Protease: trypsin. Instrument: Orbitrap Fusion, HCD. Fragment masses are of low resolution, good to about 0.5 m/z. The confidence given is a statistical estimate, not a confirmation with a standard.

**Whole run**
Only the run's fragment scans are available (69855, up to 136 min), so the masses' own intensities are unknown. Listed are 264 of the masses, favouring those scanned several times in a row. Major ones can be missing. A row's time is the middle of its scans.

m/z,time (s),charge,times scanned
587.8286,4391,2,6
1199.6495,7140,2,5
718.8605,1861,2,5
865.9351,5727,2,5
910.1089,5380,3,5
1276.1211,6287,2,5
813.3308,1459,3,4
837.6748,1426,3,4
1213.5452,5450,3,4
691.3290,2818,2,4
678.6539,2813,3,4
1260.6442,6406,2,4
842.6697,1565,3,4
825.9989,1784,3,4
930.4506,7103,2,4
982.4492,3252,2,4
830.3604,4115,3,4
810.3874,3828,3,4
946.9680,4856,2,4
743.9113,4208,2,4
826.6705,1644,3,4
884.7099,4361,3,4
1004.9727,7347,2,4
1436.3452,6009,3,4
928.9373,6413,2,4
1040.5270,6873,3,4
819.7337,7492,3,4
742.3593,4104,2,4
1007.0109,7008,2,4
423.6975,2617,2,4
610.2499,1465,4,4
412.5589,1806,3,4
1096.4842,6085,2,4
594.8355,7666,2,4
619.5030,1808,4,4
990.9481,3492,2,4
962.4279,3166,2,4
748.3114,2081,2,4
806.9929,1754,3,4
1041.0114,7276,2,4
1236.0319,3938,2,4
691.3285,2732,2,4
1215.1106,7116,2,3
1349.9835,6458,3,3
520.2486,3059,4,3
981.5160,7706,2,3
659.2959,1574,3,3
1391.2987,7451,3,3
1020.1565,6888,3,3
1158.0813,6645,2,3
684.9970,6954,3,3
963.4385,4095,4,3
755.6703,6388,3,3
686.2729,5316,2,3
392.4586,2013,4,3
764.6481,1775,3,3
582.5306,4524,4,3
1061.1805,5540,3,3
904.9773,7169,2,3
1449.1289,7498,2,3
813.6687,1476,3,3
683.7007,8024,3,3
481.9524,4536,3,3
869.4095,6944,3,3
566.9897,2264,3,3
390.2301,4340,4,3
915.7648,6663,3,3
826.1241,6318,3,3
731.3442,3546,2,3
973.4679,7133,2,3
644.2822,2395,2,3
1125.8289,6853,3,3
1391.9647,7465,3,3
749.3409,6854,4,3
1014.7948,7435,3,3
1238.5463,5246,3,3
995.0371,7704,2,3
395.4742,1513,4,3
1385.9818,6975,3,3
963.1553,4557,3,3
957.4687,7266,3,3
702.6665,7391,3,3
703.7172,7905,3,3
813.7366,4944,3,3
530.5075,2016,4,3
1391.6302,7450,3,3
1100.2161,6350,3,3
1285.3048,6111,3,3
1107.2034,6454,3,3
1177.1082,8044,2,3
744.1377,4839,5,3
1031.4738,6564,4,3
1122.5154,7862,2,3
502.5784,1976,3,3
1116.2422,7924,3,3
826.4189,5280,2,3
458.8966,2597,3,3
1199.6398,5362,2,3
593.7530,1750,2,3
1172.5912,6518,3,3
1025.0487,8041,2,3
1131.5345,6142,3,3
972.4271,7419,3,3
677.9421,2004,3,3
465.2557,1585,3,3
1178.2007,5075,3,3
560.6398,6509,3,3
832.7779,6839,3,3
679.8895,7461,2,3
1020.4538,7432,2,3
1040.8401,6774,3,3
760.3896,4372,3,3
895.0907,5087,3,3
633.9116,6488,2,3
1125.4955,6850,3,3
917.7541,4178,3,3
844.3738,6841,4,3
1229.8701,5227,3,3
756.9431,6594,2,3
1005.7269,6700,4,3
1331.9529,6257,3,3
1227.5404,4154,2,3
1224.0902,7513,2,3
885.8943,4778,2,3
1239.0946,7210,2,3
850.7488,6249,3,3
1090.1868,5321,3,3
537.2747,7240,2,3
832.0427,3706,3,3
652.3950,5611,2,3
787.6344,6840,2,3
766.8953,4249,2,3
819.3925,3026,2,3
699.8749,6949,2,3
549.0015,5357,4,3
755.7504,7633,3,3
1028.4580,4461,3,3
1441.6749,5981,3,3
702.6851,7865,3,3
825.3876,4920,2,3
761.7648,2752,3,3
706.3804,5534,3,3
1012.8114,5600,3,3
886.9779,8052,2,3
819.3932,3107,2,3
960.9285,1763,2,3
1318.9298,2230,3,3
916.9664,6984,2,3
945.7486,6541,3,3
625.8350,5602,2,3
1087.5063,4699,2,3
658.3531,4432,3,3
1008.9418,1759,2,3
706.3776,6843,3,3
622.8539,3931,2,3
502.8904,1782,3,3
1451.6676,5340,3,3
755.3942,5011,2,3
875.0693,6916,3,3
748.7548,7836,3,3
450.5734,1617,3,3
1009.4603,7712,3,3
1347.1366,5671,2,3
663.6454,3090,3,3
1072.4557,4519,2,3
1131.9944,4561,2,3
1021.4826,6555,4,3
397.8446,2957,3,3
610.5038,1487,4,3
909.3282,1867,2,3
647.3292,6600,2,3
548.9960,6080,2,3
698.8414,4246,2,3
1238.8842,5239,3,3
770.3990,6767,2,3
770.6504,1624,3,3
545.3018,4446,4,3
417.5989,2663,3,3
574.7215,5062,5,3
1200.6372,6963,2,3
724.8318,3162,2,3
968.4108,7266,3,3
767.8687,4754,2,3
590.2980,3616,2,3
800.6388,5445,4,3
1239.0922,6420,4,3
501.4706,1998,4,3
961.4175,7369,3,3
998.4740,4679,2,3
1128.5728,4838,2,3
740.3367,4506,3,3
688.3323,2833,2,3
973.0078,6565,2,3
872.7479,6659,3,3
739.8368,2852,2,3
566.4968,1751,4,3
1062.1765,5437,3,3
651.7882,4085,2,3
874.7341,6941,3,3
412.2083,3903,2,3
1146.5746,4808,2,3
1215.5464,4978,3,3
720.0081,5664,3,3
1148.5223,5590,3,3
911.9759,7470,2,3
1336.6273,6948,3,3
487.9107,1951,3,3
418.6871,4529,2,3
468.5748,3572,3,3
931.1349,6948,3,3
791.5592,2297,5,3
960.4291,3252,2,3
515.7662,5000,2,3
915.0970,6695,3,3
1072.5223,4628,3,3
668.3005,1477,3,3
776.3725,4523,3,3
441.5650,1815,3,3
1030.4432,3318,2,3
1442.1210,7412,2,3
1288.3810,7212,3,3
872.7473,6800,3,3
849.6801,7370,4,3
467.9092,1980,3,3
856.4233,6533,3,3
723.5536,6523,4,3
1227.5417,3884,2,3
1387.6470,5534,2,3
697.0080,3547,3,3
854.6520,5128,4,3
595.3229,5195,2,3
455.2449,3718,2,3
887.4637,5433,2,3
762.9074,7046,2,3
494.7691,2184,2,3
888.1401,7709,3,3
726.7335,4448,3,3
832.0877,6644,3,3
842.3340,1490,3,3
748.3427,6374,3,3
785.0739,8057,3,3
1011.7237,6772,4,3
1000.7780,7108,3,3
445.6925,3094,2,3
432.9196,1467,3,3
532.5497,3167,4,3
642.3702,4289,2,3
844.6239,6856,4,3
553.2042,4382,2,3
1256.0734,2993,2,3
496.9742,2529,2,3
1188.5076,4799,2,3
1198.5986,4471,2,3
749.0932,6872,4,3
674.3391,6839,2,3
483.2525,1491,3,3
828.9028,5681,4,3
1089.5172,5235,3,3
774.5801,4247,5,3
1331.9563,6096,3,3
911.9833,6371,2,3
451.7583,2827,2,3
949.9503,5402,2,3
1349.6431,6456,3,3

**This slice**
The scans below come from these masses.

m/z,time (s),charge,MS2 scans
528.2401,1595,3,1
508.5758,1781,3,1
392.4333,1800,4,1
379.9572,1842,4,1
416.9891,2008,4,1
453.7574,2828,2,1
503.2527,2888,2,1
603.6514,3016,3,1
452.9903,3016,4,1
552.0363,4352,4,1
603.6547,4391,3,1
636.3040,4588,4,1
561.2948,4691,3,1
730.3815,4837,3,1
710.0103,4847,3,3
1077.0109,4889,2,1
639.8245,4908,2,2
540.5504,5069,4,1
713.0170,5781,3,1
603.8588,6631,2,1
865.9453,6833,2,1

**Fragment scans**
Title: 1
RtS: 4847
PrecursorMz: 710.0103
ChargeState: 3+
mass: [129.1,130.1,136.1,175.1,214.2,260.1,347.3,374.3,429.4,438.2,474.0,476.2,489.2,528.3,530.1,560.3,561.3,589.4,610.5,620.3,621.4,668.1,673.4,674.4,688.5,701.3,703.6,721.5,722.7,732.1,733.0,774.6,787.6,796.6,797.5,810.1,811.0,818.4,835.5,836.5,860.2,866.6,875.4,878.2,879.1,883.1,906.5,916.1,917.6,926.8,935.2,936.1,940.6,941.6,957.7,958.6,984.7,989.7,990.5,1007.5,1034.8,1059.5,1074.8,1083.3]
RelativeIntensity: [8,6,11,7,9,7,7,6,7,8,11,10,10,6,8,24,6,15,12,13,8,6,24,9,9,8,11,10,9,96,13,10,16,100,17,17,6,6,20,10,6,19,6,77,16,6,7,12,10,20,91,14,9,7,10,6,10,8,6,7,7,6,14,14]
Leading candidate: GCVNYEGADRVEFVIETAR (90%)
Labelled peaks:
175.1  y(1)
347.3  y(3)
476.2  y(4)
589.4  y(5)
688.5  y(6)
835.5  y(7)
610.5  y(10) 2+
668.1  y(11) 2+
703.6  y(12) 2+
732.1  y(13) 2+
796.6  y(14) 2+
878.2  y(15) 2+
935.2  y(16) 2+
984.7  y(17) 2+
260.1  b(3)
374.3  b(4)
787.6  y(14)-H2O 2+
136.1  imm(Y)
836.5  y(7) 13C

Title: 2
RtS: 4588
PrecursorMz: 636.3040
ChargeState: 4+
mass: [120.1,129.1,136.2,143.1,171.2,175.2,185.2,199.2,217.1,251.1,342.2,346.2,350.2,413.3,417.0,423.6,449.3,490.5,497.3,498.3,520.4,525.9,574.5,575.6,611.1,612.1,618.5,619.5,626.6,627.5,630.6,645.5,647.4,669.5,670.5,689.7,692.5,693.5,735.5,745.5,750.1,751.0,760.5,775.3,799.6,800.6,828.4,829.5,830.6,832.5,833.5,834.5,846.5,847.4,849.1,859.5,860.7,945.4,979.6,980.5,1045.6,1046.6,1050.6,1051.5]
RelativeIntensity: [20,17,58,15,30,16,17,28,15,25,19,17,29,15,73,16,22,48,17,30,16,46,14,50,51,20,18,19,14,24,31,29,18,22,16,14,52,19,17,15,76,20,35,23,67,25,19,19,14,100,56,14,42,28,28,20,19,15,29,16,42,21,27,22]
Leading candidate: TDEATEQAVVDYAVAFPTHGQHR (99%)
Labelled peaks:
175.2  y(1)
497.3  y(4)
735.5  y(6)
832.5  y(7)
417.0  y(7) 2+
979.6  y(8)
490.5  y(8) 2+
1050.6  y(9)
525.9  y(9) 2+
575.6  y(10) 2+
611.1  y(11) 2+
692.5  y(12) 2+
750.1  y(13) 2+
799.6  y(14) 2+
849.1  y(15) 2+
217.1  b(2)
346.2  b(3)
647.4  b(6)
775.3  b(7)
846.5  b(8)
945.4  b(9)
828.4  b(8)-H2O
120.1  imm(F)
136.2  imm(Y)
833.5  y(7) 13C
847.4  b(8) 13C
980.5  y(8) 13C
1051.5  y(9) 13C

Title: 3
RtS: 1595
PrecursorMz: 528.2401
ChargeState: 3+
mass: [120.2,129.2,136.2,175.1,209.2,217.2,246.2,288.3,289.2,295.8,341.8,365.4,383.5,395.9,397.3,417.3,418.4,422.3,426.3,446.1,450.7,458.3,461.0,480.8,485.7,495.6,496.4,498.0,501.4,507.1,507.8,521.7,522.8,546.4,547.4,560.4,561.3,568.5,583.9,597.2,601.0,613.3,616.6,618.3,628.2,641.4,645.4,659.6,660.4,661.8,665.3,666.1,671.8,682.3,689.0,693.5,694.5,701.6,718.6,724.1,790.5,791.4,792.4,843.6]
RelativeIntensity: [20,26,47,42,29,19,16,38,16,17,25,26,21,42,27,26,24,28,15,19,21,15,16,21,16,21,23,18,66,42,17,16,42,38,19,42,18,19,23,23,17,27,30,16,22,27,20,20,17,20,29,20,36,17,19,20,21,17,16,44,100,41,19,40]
Leading candidate: M[Oxidation]NEHHQPFEEIR (98%)
Labelled peaks:
175.1  y(1)
288.3  y(2)
417.3  y(3)
209.2  y(3) 2+
546.4  y(4)
693.5  y(5)
790.5  y(6)
395.9  y(6) 2+
718.6  y(11) 2+
665.3  b(5)
397.3  b(6) 2+
583.9  b(9) 2+
120.2  imm(F)
791.4  y(6) 13C

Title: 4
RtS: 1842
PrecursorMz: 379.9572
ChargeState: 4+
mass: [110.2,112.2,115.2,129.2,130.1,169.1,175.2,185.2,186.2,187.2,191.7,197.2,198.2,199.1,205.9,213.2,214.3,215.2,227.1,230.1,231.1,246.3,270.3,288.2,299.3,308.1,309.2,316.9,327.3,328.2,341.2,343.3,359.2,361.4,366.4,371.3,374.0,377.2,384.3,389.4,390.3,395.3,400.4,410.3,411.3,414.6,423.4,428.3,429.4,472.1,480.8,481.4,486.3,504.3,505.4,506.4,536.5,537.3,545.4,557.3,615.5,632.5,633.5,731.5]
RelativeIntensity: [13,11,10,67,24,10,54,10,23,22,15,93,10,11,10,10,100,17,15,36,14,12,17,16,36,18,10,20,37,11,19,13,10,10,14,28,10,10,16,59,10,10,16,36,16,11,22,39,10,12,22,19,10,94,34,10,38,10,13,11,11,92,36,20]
Leading candidate: GRLTEDNVKDTLR (99%)
Labelled peaks:
175.2  y(1)
288.2  y(2)
389.4  y(3)
504.3  y(4)
632.5  y(5)
316.9  y(5) 2+
731.5  y(6)
366.4  y(6) 2+
423.4  y(7) 2+
480.8  y(8) 2+
545.4  y(9) 2+
214.3  b(2)
327.3  b(3)
428.3  b(4)
557.3  b(5)
270.3  y(2)-H2O
371.3  y(3)-H2O
197.2  b(2)-NH3
186.2  a(2)
299.3  a(3)
390.3  y(3) 13C
429.4  b(4) 13C
505.4  y(4) 13C
633.5  y(5) 13C

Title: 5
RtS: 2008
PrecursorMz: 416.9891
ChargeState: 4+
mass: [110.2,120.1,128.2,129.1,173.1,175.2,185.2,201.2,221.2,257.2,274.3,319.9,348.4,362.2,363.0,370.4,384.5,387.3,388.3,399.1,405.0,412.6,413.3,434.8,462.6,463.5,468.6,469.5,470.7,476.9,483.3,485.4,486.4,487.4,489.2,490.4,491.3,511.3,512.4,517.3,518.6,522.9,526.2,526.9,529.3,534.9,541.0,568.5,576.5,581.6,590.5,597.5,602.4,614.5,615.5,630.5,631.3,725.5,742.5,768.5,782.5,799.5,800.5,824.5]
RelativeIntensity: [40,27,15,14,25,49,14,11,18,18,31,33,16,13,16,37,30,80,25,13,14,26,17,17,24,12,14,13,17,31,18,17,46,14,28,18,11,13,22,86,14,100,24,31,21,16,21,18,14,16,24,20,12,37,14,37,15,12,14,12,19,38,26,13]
Leading candidate: VTFRPQHGQQVLVR (99%)
Labelled peaks:
175.2  y(1)
274.3  y(2)
387.3  y(3)
486.4  y(4)
614.5  y(5)
742.5  y(6)
799.5  y(7)
522.9  y(13) 3+
201.2  b(2)
590.5  b(10) 2+
257.2  y(2)-NH3
597.5  y(5)-NH3
725.5  y(6)-NH3
581.6  y(10) 2+ or b(10)-H2O 2+
412.6  parent-H2O 4+
110.2  imm(H)
120.1  imm(F)
388.3  y(3) 13C
487.4  y(4) 13C
615.5  y(5) 13C

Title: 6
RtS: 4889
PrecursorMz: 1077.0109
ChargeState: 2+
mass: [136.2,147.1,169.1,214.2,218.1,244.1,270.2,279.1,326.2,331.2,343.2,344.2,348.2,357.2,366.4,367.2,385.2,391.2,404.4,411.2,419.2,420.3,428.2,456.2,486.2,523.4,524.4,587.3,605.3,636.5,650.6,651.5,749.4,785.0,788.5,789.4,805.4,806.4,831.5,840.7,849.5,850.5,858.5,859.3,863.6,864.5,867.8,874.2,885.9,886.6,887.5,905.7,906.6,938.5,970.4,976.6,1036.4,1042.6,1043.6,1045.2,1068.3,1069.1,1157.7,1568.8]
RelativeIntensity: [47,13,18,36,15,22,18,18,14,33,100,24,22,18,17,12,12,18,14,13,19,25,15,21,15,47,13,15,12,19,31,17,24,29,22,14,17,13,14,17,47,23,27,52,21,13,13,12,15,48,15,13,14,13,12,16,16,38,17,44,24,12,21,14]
Leading candidate: VNEIETYM[+15.9949]DGVHLICTTAK (90%)
Labelled peaks:
147.1  y(1)
218.1  y(2)
420.3  y(4)
523.4  y(5)
636.5  y(6)
749.4  y(7)
886.6  y(8)
1042.6  y(10)
1157.7  y(11)
1568.8  y(14)
785.0  y(14) 2+
970.4  y(17) 2+
214.2  b(2)
343.2  b(3)
456.2  b(4)
326.2  b(3)-NH3
831.5  b(7)-H2O
428.2  a(4)
849.5  b(7) or y(15) 2+
1068.3  parent-H2O 2+
136.2  imm(Y)
524.4  y(5) 13C
887.5  y(8) 13C
1043.6  y(10) 13C

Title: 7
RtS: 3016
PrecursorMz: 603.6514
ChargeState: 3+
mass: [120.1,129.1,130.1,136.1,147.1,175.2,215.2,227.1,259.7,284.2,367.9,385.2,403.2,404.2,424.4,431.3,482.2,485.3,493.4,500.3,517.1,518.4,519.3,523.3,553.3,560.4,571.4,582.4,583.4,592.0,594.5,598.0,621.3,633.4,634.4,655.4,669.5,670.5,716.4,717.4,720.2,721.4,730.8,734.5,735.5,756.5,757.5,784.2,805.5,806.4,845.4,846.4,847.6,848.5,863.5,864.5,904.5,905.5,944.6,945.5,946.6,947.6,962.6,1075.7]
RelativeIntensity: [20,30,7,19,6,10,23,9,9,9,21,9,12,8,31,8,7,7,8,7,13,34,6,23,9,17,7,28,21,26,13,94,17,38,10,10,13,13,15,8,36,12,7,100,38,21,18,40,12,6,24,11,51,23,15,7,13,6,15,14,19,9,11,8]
Leading candidate: EIKEAYEVLTDSQKR (99%)
Labelled peaks:
175.2  y(1)
431.3  y(3)
518.4  y(4)
259.7  y(4) 2+
633.4  y(5)
847.6  y(7)
424.4  y(7) 2+
946.6  y(8)
655.4  y(11) 2+
720.2  y(12) 2+
784.2  y(13) 2+
523.3  y(13) 3+
571.4  b(5)
863.5  b(7)
962.6  b(8)
553.3  b(5)-H2O
845.4  b(7)-H2O
944.6  b(8)-H2O
215.2  a(2)
367.9  b(6) 2+ or y(6) 2+
716.4  b(6)-H2O or y(6)-H2O
734.5  y(6) or b(6)
598.0  parent-H2O 3+
136.1  imm(Y)
519.3  y(4) 13C
634.4  y(5) 13C
846.4  b(7)-H2O 13C
848.5  y(7) 13C
864.5  b(7) 13C
947.6  y(8) 13C

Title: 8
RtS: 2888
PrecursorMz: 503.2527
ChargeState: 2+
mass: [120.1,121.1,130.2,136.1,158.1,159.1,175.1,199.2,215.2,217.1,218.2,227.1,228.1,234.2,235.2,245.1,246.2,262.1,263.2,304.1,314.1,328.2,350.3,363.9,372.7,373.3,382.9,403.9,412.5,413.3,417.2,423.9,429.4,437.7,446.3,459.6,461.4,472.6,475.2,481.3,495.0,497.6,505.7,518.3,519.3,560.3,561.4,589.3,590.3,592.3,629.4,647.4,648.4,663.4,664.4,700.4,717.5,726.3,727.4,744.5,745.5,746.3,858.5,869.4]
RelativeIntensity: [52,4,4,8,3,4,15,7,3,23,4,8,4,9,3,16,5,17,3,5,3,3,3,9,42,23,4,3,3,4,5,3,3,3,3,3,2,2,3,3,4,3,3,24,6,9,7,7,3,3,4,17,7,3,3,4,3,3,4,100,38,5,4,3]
Leading candidate: FNPETLER (99%)
Labelled peaks:
175.1  y(1)
304.1  y(2)
417.2  y(3)
518.3  y(4)
647.4  y(5)
744.5  y(6)
372.7  y(6) 2+
858.5  y(7)
262.1  b(2)
589.3  b(5)
158.1  y(1)-NH3
629.4  y(5)-H2O
727.4  y(6)-NH3
363.9  y(6)-H2O 2+
245.1  b(2)-NH3
234.2  a(2)
519.3  y(4) 13C
590.3  b(5) 13C
648.4  y(5) 13C
745.5  y(6) 13C

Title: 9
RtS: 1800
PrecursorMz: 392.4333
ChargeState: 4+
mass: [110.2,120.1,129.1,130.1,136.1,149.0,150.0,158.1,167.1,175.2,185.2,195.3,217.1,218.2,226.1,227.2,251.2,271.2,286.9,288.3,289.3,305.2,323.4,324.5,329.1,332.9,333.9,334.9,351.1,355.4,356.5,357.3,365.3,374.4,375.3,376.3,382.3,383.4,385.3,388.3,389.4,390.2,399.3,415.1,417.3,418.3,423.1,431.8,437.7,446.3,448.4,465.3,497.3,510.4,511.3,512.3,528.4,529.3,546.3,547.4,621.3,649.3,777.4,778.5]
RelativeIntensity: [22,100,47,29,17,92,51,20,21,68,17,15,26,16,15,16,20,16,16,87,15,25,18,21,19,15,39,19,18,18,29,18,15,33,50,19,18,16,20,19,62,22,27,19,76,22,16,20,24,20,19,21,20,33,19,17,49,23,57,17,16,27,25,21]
Against scan 3, this peptide measures about 15.99 Da lighter. Shared peaks include scan 3's y(1), y(2), y(3) and y(4). Moved by the same mass, divided by the ion's charge: scan 3's b(5) to 649.3, b(6) 2+ to 389.4.
Leading candidate: MNEHHQPFEEIR (99%)
Labelled peaks:
175.2  y(1)
288.3  y(2)
417.3  y(3)
546.3  y(4)
528.4  y(8) 2+
375.3  b(3)
649.3  b(5)
777.4  b(6)
389.4  b(6) 2+
437.7  b(7) 2+
271.2  y(2)-NH3
399.3  y(3)-H2O
110.2  imm(H)
120.1  imm(F)
418.3  y(3) 13C
547.4  y(4) 13C

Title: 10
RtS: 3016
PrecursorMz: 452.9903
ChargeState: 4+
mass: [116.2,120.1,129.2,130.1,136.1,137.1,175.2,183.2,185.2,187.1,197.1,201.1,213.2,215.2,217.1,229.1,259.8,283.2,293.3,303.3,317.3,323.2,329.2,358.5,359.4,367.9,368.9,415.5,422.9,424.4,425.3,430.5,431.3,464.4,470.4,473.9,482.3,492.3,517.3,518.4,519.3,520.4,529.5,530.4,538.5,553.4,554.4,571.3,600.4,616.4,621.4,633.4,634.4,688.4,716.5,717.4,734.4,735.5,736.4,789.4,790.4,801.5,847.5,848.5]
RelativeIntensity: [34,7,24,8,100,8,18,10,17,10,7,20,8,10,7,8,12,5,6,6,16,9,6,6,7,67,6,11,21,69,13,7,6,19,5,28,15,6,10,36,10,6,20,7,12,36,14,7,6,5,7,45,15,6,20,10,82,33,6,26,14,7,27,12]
Same neutral mass as scan 7, in a different charge state and at about the same time. Recurring here: scan 7's b(5), y(1), y(4), y(4) 2+, y(5), y(7) and y(7) 2+.
Leading candidate: EIKEAYEVLTDSQKR (99%)
Labelled peaks:
175.2  y(1)
303.3  y(2)
518.4  y(4)
259.8  y(4) 2+
633.4  y(5)
317.3  y(5) 2+
847.5  y(7)
424.4  y(7) 2+
473.9  y(8) 2+
571.3  b(5)
616.4  y(5)-NH3
415.5  y(7)-H2O 2+
553.4  b(5)-H2O
215.2  a(2)
367.9  b(6) 2+ or y(6) 2+
529.5  b(9)-H2O 2+ or y(9)-H2O 2+
538.5  y(9) 2+ or b(9) 2+
716.5  b(6)-H2O or y(6)-H2O
734.4  y(6) or b(6)
136.1  imm(Y)
519.3  y(4) 13C
554.4  b(5)-H2O 13C
634.4  y(5) 13C
848.5  y(7) 13C

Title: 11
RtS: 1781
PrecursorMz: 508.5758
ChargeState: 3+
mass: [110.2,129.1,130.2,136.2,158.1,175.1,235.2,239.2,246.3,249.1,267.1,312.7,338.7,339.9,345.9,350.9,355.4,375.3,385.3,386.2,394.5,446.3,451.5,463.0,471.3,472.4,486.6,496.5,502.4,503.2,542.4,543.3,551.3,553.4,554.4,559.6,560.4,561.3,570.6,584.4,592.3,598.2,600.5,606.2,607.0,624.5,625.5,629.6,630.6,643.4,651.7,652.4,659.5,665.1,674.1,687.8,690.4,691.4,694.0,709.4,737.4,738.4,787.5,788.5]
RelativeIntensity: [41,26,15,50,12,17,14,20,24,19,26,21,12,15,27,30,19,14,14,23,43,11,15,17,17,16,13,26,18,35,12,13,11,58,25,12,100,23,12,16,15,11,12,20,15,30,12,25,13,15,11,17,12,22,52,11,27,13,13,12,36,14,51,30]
Leading candidate: HEHYGIPHGFSSR (99%)
Labelled peaks:
175.1  y(1)
553.4  y(5)
690.4  y(6)
345.9  y(6) 2+
787.5  y(7)
394.5  y(7) 2+
629.6  y(11) 2+
694.0  y(12) 2+
267.1  b(2)
312.7  b(5) 2+
737.4  b(6)
486.6  b(8) 2+
249.1  b(2)-H2O
110.2  imm(H)
136.2  imm(Y)
554.4  y(5) 13C
691.4  y(6) 13C
738.4  b(6) 13C
788.5  y(7) 13C

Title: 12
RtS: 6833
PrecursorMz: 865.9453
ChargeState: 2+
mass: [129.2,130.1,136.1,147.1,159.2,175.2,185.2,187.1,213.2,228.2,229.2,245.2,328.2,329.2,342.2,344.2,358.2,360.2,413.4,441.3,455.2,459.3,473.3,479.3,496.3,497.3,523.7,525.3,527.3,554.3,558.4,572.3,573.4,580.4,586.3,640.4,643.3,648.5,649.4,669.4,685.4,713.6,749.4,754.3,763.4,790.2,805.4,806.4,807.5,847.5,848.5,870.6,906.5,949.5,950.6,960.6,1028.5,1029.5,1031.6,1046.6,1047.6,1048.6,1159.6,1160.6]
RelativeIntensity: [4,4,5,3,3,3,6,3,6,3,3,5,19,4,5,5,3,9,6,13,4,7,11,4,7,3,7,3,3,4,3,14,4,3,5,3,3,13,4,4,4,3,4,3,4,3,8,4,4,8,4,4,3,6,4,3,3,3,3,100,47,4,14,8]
Leading candidate: VLDLMLPGEDGLSICR (90%)
Labelled peaks:
175.2  y(1)
648.5  y(6)
763.4  y(7)
949.5  y(9)
1046.6  y(10)
1159.6  y(11)
580.4  y(11) 2+
213.2  b(2)
328.2  b(3)
441.3  b(4)
572.3  b(5)
685.4  b(6)
1028.5  y(10)-H2O
1029.5  y(10)-NH3
554.3  b(5)-H2O
185.2  a(2)
413.4  a(4)
649.4  y(6) 13C
1047.6  y(10) 13C
1160.6  y(11) 13C

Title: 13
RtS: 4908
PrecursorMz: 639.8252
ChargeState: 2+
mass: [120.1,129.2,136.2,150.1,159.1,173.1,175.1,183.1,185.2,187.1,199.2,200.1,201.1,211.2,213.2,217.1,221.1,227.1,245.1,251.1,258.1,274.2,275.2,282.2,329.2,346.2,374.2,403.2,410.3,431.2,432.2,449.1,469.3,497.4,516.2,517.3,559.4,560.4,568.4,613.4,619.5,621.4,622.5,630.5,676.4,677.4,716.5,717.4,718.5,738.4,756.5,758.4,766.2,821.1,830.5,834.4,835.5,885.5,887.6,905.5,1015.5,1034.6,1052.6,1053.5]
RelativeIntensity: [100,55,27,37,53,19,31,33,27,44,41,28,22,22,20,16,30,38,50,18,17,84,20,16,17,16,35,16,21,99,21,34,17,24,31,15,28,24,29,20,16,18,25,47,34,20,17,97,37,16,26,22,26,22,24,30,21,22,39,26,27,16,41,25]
Leading candidate: EDFGISAKPIAM (99%)
Labelled peaks:
150.1  y(1)
221.1  y(2)
431.2  y(4)
559.4  y(5)
630.5  y(6)
717.4  y(7)
830.5  y(8)
887.6  y(9)
1034.6  y(10)
245.1  b(2)
449.1  b(4)
613.4  y(6)-NH3
227.1  b(2)-H2O
374.2  b(3)-H2O
217.1  a(2)
120.1  imm(F)
432.2  y(4) 13C
718.5  y(7) 13C

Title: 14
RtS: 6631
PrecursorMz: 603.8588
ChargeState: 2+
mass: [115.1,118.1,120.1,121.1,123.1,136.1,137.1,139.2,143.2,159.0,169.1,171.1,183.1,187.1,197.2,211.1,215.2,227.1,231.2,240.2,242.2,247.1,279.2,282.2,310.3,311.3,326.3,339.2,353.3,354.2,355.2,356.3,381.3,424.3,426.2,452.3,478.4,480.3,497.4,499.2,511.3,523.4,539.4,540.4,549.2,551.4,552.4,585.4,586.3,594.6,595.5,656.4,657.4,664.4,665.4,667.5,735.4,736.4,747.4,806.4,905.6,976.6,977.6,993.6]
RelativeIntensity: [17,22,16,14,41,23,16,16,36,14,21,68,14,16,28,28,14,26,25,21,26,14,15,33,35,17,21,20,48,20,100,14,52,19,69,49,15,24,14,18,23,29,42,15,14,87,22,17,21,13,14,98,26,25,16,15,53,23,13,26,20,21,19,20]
Leading candidate: AVAPLVPAADALV (99%)
Labelled peaks:
118.1  y(1)
231.2  y(2)
656.4  y(7)
171.1  b(2)
242.2  b(3)
339.2  b(4)
452.3  b(5)
551.4  b(6)
905.6  b(10)
976.6  b(11)
143.2  a(2)
424.3  a(5)
523.4  a(6)
552.4  b(6) 13C
657.4  y(7) 13C

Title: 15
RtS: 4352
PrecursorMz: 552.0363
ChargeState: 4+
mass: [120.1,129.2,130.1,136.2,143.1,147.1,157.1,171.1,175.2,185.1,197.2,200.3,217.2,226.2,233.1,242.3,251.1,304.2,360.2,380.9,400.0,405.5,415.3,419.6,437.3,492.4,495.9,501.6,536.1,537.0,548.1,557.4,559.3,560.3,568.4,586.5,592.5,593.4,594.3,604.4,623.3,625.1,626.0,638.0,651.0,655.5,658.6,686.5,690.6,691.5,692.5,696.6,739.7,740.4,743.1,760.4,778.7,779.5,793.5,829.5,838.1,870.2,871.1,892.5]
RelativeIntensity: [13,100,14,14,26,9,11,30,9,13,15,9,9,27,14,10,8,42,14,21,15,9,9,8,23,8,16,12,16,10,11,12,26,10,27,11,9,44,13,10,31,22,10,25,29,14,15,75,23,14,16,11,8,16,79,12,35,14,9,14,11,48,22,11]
Leading candidate: KLPKPYVMLFDLHGM[Oxidation]DER (99%)
Labelled peaks:
175.2  y(1)
304.2  y(2)
623.3  y(5)
760.4  y(6)
568.4  y(9) 2+
625.1  y(10) 2+
690.6  y(11) 2+
870.2  y(14) 2+
242.3  b(2)
536.1  b(9) 2+
157.1  y(1)-H2O
120.1  imm(F)
136.2  imm(Y)

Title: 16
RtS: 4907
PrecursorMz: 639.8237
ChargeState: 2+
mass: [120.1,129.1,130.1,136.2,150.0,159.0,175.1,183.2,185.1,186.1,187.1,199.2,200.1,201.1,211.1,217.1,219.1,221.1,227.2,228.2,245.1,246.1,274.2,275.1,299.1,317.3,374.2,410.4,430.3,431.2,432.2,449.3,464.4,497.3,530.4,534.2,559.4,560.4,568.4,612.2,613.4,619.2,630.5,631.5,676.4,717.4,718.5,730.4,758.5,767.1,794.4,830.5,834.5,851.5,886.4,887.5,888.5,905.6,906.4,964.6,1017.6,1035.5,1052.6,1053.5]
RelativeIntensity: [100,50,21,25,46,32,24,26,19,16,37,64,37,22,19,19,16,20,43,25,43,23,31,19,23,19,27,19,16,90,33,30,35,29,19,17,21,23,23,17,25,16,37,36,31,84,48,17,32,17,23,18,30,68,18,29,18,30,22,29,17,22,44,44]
Same precursor as scan 13 and at about the same time. Shared peaks include scan 13's b(4), y(1), y(2), y(4), y(5), y(6), y(7) and y(9).
Leading candidate: EDFGISAKPIAM (99%)
Labelled peaks:
150.0  y(1)
221.1  y(2)
431.2  y(4)
559.4  y(5)
630.5  y(6)
717.4  y(7)
887.5  y(9)
245.1  b(2)
449.3  b(4)
613.4  y(6)-NH3
1017.6  y(10)-NH3
374.2  b(3)-H2O
217.1  a(2)
534.2  a(5)
830.5  y(8) or b(8)-H2O
120.1  imm(F)
432.2  y(4) 13C
718.5  y(7) 13C
888.5  y(9) 13C

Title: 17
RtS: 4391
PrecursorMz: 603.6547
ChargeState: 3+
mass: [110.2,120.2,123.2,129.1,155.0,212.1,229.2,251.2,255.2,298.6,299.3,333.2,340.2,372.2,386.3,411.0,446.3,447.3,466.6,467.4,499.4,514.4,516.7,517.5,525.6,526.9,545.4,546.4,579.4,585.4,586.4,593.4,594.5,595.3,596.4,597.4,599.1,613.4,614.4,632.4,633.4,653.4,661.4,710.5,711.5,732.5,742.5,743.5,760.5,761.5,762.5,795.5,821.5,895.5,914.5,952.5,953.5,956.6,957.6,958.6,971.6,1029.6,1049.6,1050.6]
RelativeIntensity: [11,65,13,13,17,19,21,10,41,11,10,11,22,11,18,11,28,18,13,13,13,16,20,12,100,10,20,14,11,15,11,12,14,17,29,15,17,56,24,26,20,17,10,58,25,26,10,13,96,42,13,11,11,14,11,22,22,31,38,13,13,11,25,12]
Leading candidate: KLNSAVFPGGQGGPLMHV (99%)
Labelled peaks:
255.2  y(2)
386.3  y(3)
499.4  y(4)
596.4  y(5)
653.4  y(6)
710.5  y(7)
895.5  y(9)
952.5  y(10)
1049.6  y(11)
525.6  y(11) 2+
514.4  b(5)
613.4  b(6)
760.5  b(7)
914.5  b(9)
971.6  b(10)
821.5  y(8)-NH3
742.5  b(7)-H2O
743.5  b(7)-NH3
585.4  a(6)
732.5  a(7)
110.2  imm(H)
120.2  imm(F)
597.4  y(5) 13C
614.4  b(6) 13C
711.5  y(7) 13C
761.5  b(7) 13C
1050.6  y(11) 13C

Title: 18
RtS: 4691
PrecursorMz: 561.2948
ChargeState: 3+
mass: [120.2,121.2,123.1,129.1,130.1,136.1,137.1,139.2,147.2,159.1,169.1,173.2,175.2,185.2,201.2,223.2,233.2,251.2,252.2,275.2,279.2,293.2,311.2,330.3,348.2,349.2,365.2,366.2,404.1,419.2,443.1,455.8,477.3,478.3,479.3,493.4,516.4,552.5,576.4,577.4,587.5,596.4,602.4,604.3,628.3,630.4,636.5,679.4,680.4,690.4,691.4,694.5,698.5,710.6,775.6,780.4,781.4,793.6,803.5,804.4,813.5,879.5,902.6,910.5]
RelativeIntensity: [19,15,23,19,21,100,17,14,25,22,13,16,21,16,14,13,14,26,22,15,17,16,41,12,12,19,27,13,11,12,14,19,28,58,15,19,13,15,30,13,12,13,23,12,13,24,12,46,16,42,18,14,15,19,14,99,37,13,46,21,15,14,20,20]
Leading candidate: NHLLPDIVTCVQSSR (90%)
Labelled peaks:
175.2  y(1)
349.2  y(3)
477.3  y(4)
576.4  y(5)
679.4  y(6)
780.4  y(7)
879.5  y(8)
365.2  b(3)
478.3  b(4)
690.4  b(6)
803.5  b(7)
902.6  b(8)
348.2  b(3)-NH3
479.3  b(4) 13C
577.4  y(5) 13C
680.4  y(6) 13C
691.4  b(6) 13C
781.4  y(7) 13C
804.4  b(7) 13C

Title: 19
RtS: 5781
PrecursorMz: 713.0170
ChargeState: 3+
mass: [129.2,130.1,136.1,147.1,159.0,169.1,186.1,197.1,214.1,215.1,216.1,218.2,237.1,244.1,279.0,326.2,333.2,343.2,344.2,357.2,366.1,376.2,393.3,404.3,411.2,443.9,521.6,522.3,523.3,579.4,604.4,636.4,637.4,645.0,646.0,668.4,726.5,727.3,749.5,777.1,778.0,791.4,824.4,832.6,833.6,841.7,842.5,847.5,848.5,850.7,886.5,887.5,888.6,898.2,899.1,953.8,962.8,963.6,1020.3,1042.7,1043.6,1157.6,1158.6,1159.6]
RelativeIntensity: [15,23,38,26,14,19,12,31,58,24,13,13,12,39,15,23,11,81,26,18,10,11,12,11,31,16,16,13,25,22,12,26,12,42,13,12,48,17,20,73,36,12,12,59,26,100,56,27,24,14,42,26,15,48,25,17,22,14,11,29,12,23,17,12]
Compared with scan 6, the neutral mass is about 15.98 Da lighter. Shared peaks include scan 6's y(1), y(2), y(5), y(6), y(7), y(8), y(10) and y(11). Moved by the same mass, divided by the ion's charge: scan 6's y(14) 2+ to 777.1, y(17) 2+ to 962.8.
Leading candidate: VNEIETYMDGVHLICTTAK (90%)
Labelled peaks:
147.1  y(1)
218.2  y(2)
523.3  y(5)
636.4  y(6)
749.5  y(7)
886.5  y(8)
443.9  y(8) 2+
1042.7  y(10)
1157.6  y(11)
579.4  y(11) 2+
645.0  y(12) 2+
726.5  y(13) 2+
777.1  y(14) 2+
841.7  y(15) 2+
898.2  y(16) 2+
962.8  y(17) 2+
214.1  b(2)
343.2  b(3)
129.2  y(1)-H2O
130.1  y(1)-NH3
832.6  y(15)-H2O 2+
197.1  b(2)-NH3
326.2  b(3)-NH3
668.4  b(6)-H2O
186.1  a(2)
136.1  imm(Y)
637.4  y(6) 13C
887.5  y(8) 13C
1043.6  y(10) 13C
1158.6  y(11) 13C

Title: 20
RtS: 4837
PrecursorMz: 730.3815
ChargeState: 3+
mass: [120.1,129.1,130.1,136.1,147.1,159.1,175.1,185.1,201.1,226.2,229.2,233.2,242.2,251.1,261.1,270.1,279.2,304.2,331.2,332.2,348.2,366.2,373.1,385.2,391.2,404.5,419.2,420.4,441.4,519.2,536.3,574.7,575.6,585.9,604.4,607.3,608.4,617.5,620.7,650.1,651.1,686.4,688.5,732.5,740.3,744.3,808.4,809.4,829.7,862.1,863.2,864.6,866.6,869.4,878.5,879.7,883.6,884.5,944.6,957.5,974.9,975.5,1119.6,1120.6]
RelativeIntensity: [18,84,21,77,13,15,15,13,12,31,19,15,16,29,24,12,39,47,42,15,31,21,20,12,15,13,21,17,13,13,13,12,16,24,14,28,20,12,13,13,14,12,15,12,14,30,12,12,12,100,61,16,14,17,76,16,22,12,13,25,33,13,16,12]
Relative to scan 15, the neutral mass is about 15.99 Da lighter. Shared peaks include scan 15's b(2), y(1) and y(2). Shifted by that mass, divided by the ion's charge: scan 15's y(5) to 607.3, y(6) to 744.3, y(14) 2+ to 862.1.
Leading candidate: KLPKPYVMLFDLHGMDER (99%)
Labelled peaks:
175.1  y(1)
304.2  y(2)
419.2  y(3)
607.3  y(5)
744.3  y(6)
1119.6  y(9)
862.1  y(14) 2+
974.9  y(16) 2+
242.2  b(2)
957.5  b(8)
120.1  imm(F)
136.1  imm(Y)
1120.6  y(9) 13C

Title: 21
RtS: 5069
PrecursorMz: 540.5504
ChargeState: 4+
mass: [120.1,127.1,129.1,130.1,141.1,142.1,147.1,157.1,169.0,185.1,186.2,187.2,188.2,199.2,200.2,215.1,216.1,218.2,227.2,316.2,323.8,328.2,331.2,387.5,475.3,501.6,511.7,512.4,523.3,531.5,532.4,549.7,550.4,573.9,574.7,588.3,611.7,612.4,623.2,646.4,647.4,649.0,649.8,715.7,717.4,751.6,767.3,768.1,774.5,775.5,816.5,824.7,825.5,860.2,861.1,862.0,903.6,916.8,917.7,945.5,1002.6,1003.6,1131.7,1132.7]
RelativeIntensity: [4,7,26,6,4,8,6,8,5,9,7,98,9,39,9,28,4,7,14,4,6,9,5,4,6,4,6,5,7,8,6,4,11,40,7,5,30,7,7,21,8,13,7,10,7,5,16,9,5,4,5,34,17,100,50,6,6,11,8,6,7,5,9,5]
Leading candidate: DVIIADCGKIEVEKPFAIAK (90%)
Labelled peaks:
147.1  y(1)
218.2  y(2)
331.2  y(3)
646.4  y(6)
323.8  y(6) 2+
774.5  y(7)
903.6  y(8)
1002.6  y(9)
1131.7  y(10)
715.7  y(13) 2+
767.3  y(14) 2+
824.7  y(15) 2+
550.4  y(15) 3+
860.2  y(16) 2+
573.9  y(16) 3+
916.8  y(17) 2+
611.7  y(17) 3+
649.0  y(18) 3+
215.1  b(2)
328.2  b(3)
129.1  y(1)-H2O
187.2  a(2)
120.1  imm(F)
647.4  y(6) 13C
1003.6  y(9) 13C
1132.7  y(10) 13C

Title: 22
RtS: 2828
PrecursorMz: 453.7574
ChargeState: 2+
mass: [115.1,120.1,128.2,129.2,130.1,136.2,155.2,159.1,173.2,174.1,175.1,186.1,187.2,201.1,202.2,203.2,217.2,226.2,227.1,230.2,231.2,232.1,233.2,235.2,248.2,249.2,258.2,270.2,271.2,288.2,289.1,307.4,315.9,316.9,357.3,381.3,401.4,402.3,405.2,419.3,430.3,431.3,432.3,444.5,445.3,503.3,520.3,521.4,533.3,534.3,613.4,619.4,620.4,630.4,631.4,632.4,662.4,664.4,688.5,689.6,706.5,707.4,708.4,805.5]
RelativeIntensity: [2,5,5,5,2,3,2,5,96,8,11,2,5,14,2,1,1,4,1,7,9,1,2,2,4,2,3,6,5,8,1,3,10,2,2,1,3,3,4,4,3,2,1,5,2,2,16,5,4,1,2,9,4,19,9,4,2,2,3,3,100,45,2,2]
Leading candidate: TVSVTMIR (99%)
Labelled peaks:
175.1  y(1)
419.3  y(3)
520.3  y(4)
619.4  y(5)
706.5  y(6)
805.5  y(7)
201.1  b(2)
402.3  y(3)-NH3
503.3  y(4)-NH3
688.5  y(6)-H2O
173.2  a(2)
521.4  y(4) 13C
620.4  y(5) 13C
707.4  y(6) 13C

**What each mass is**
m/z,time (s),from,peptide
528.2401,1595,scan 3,M[Oxidation]NEHHQPFEEIR
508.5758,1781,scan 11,HEHYGIPHGFSSR
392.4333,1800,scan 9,MNEHHQPFEEIR
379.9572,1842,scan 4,GRLTEDNVKDTLR
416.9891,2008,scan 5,VTFRPQHGQQVLVR
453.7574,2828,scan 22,TVSVTMIR
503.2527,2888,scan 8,FNPETLER
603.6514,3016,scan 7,EIKEAYEVLTDSQKR
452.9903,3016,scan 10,EIKEAYEVLTDSQKR
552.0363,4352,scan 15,KLPKPYVMLFDLHGM[Oxidation]DER
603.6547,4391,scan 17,KLNSAVFPGGQGGPLMHV
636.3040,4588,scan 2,TDEATEQAVVDYAVAFPTHGQHR
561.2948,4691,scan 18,NHLLPDIVTCVQSSR
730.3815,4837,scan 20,KLPKPYVMLFDLHGMDER
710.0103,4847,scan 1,GCVNYEGADRVEFVIETAR
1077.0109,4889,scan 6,VNEIETYM[+15.9949]DGVHLICTTAK
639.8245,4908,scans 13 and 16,EDFGISAKPIAM
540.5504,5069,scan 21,DVIIADCGKIEVEKPFAIAK
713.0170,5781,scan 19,VNEIETYMDGVHLICTTAK
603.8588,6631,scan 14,AVAPLVPAADALV
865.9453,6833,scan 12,VLDLMLPGEDGLSICR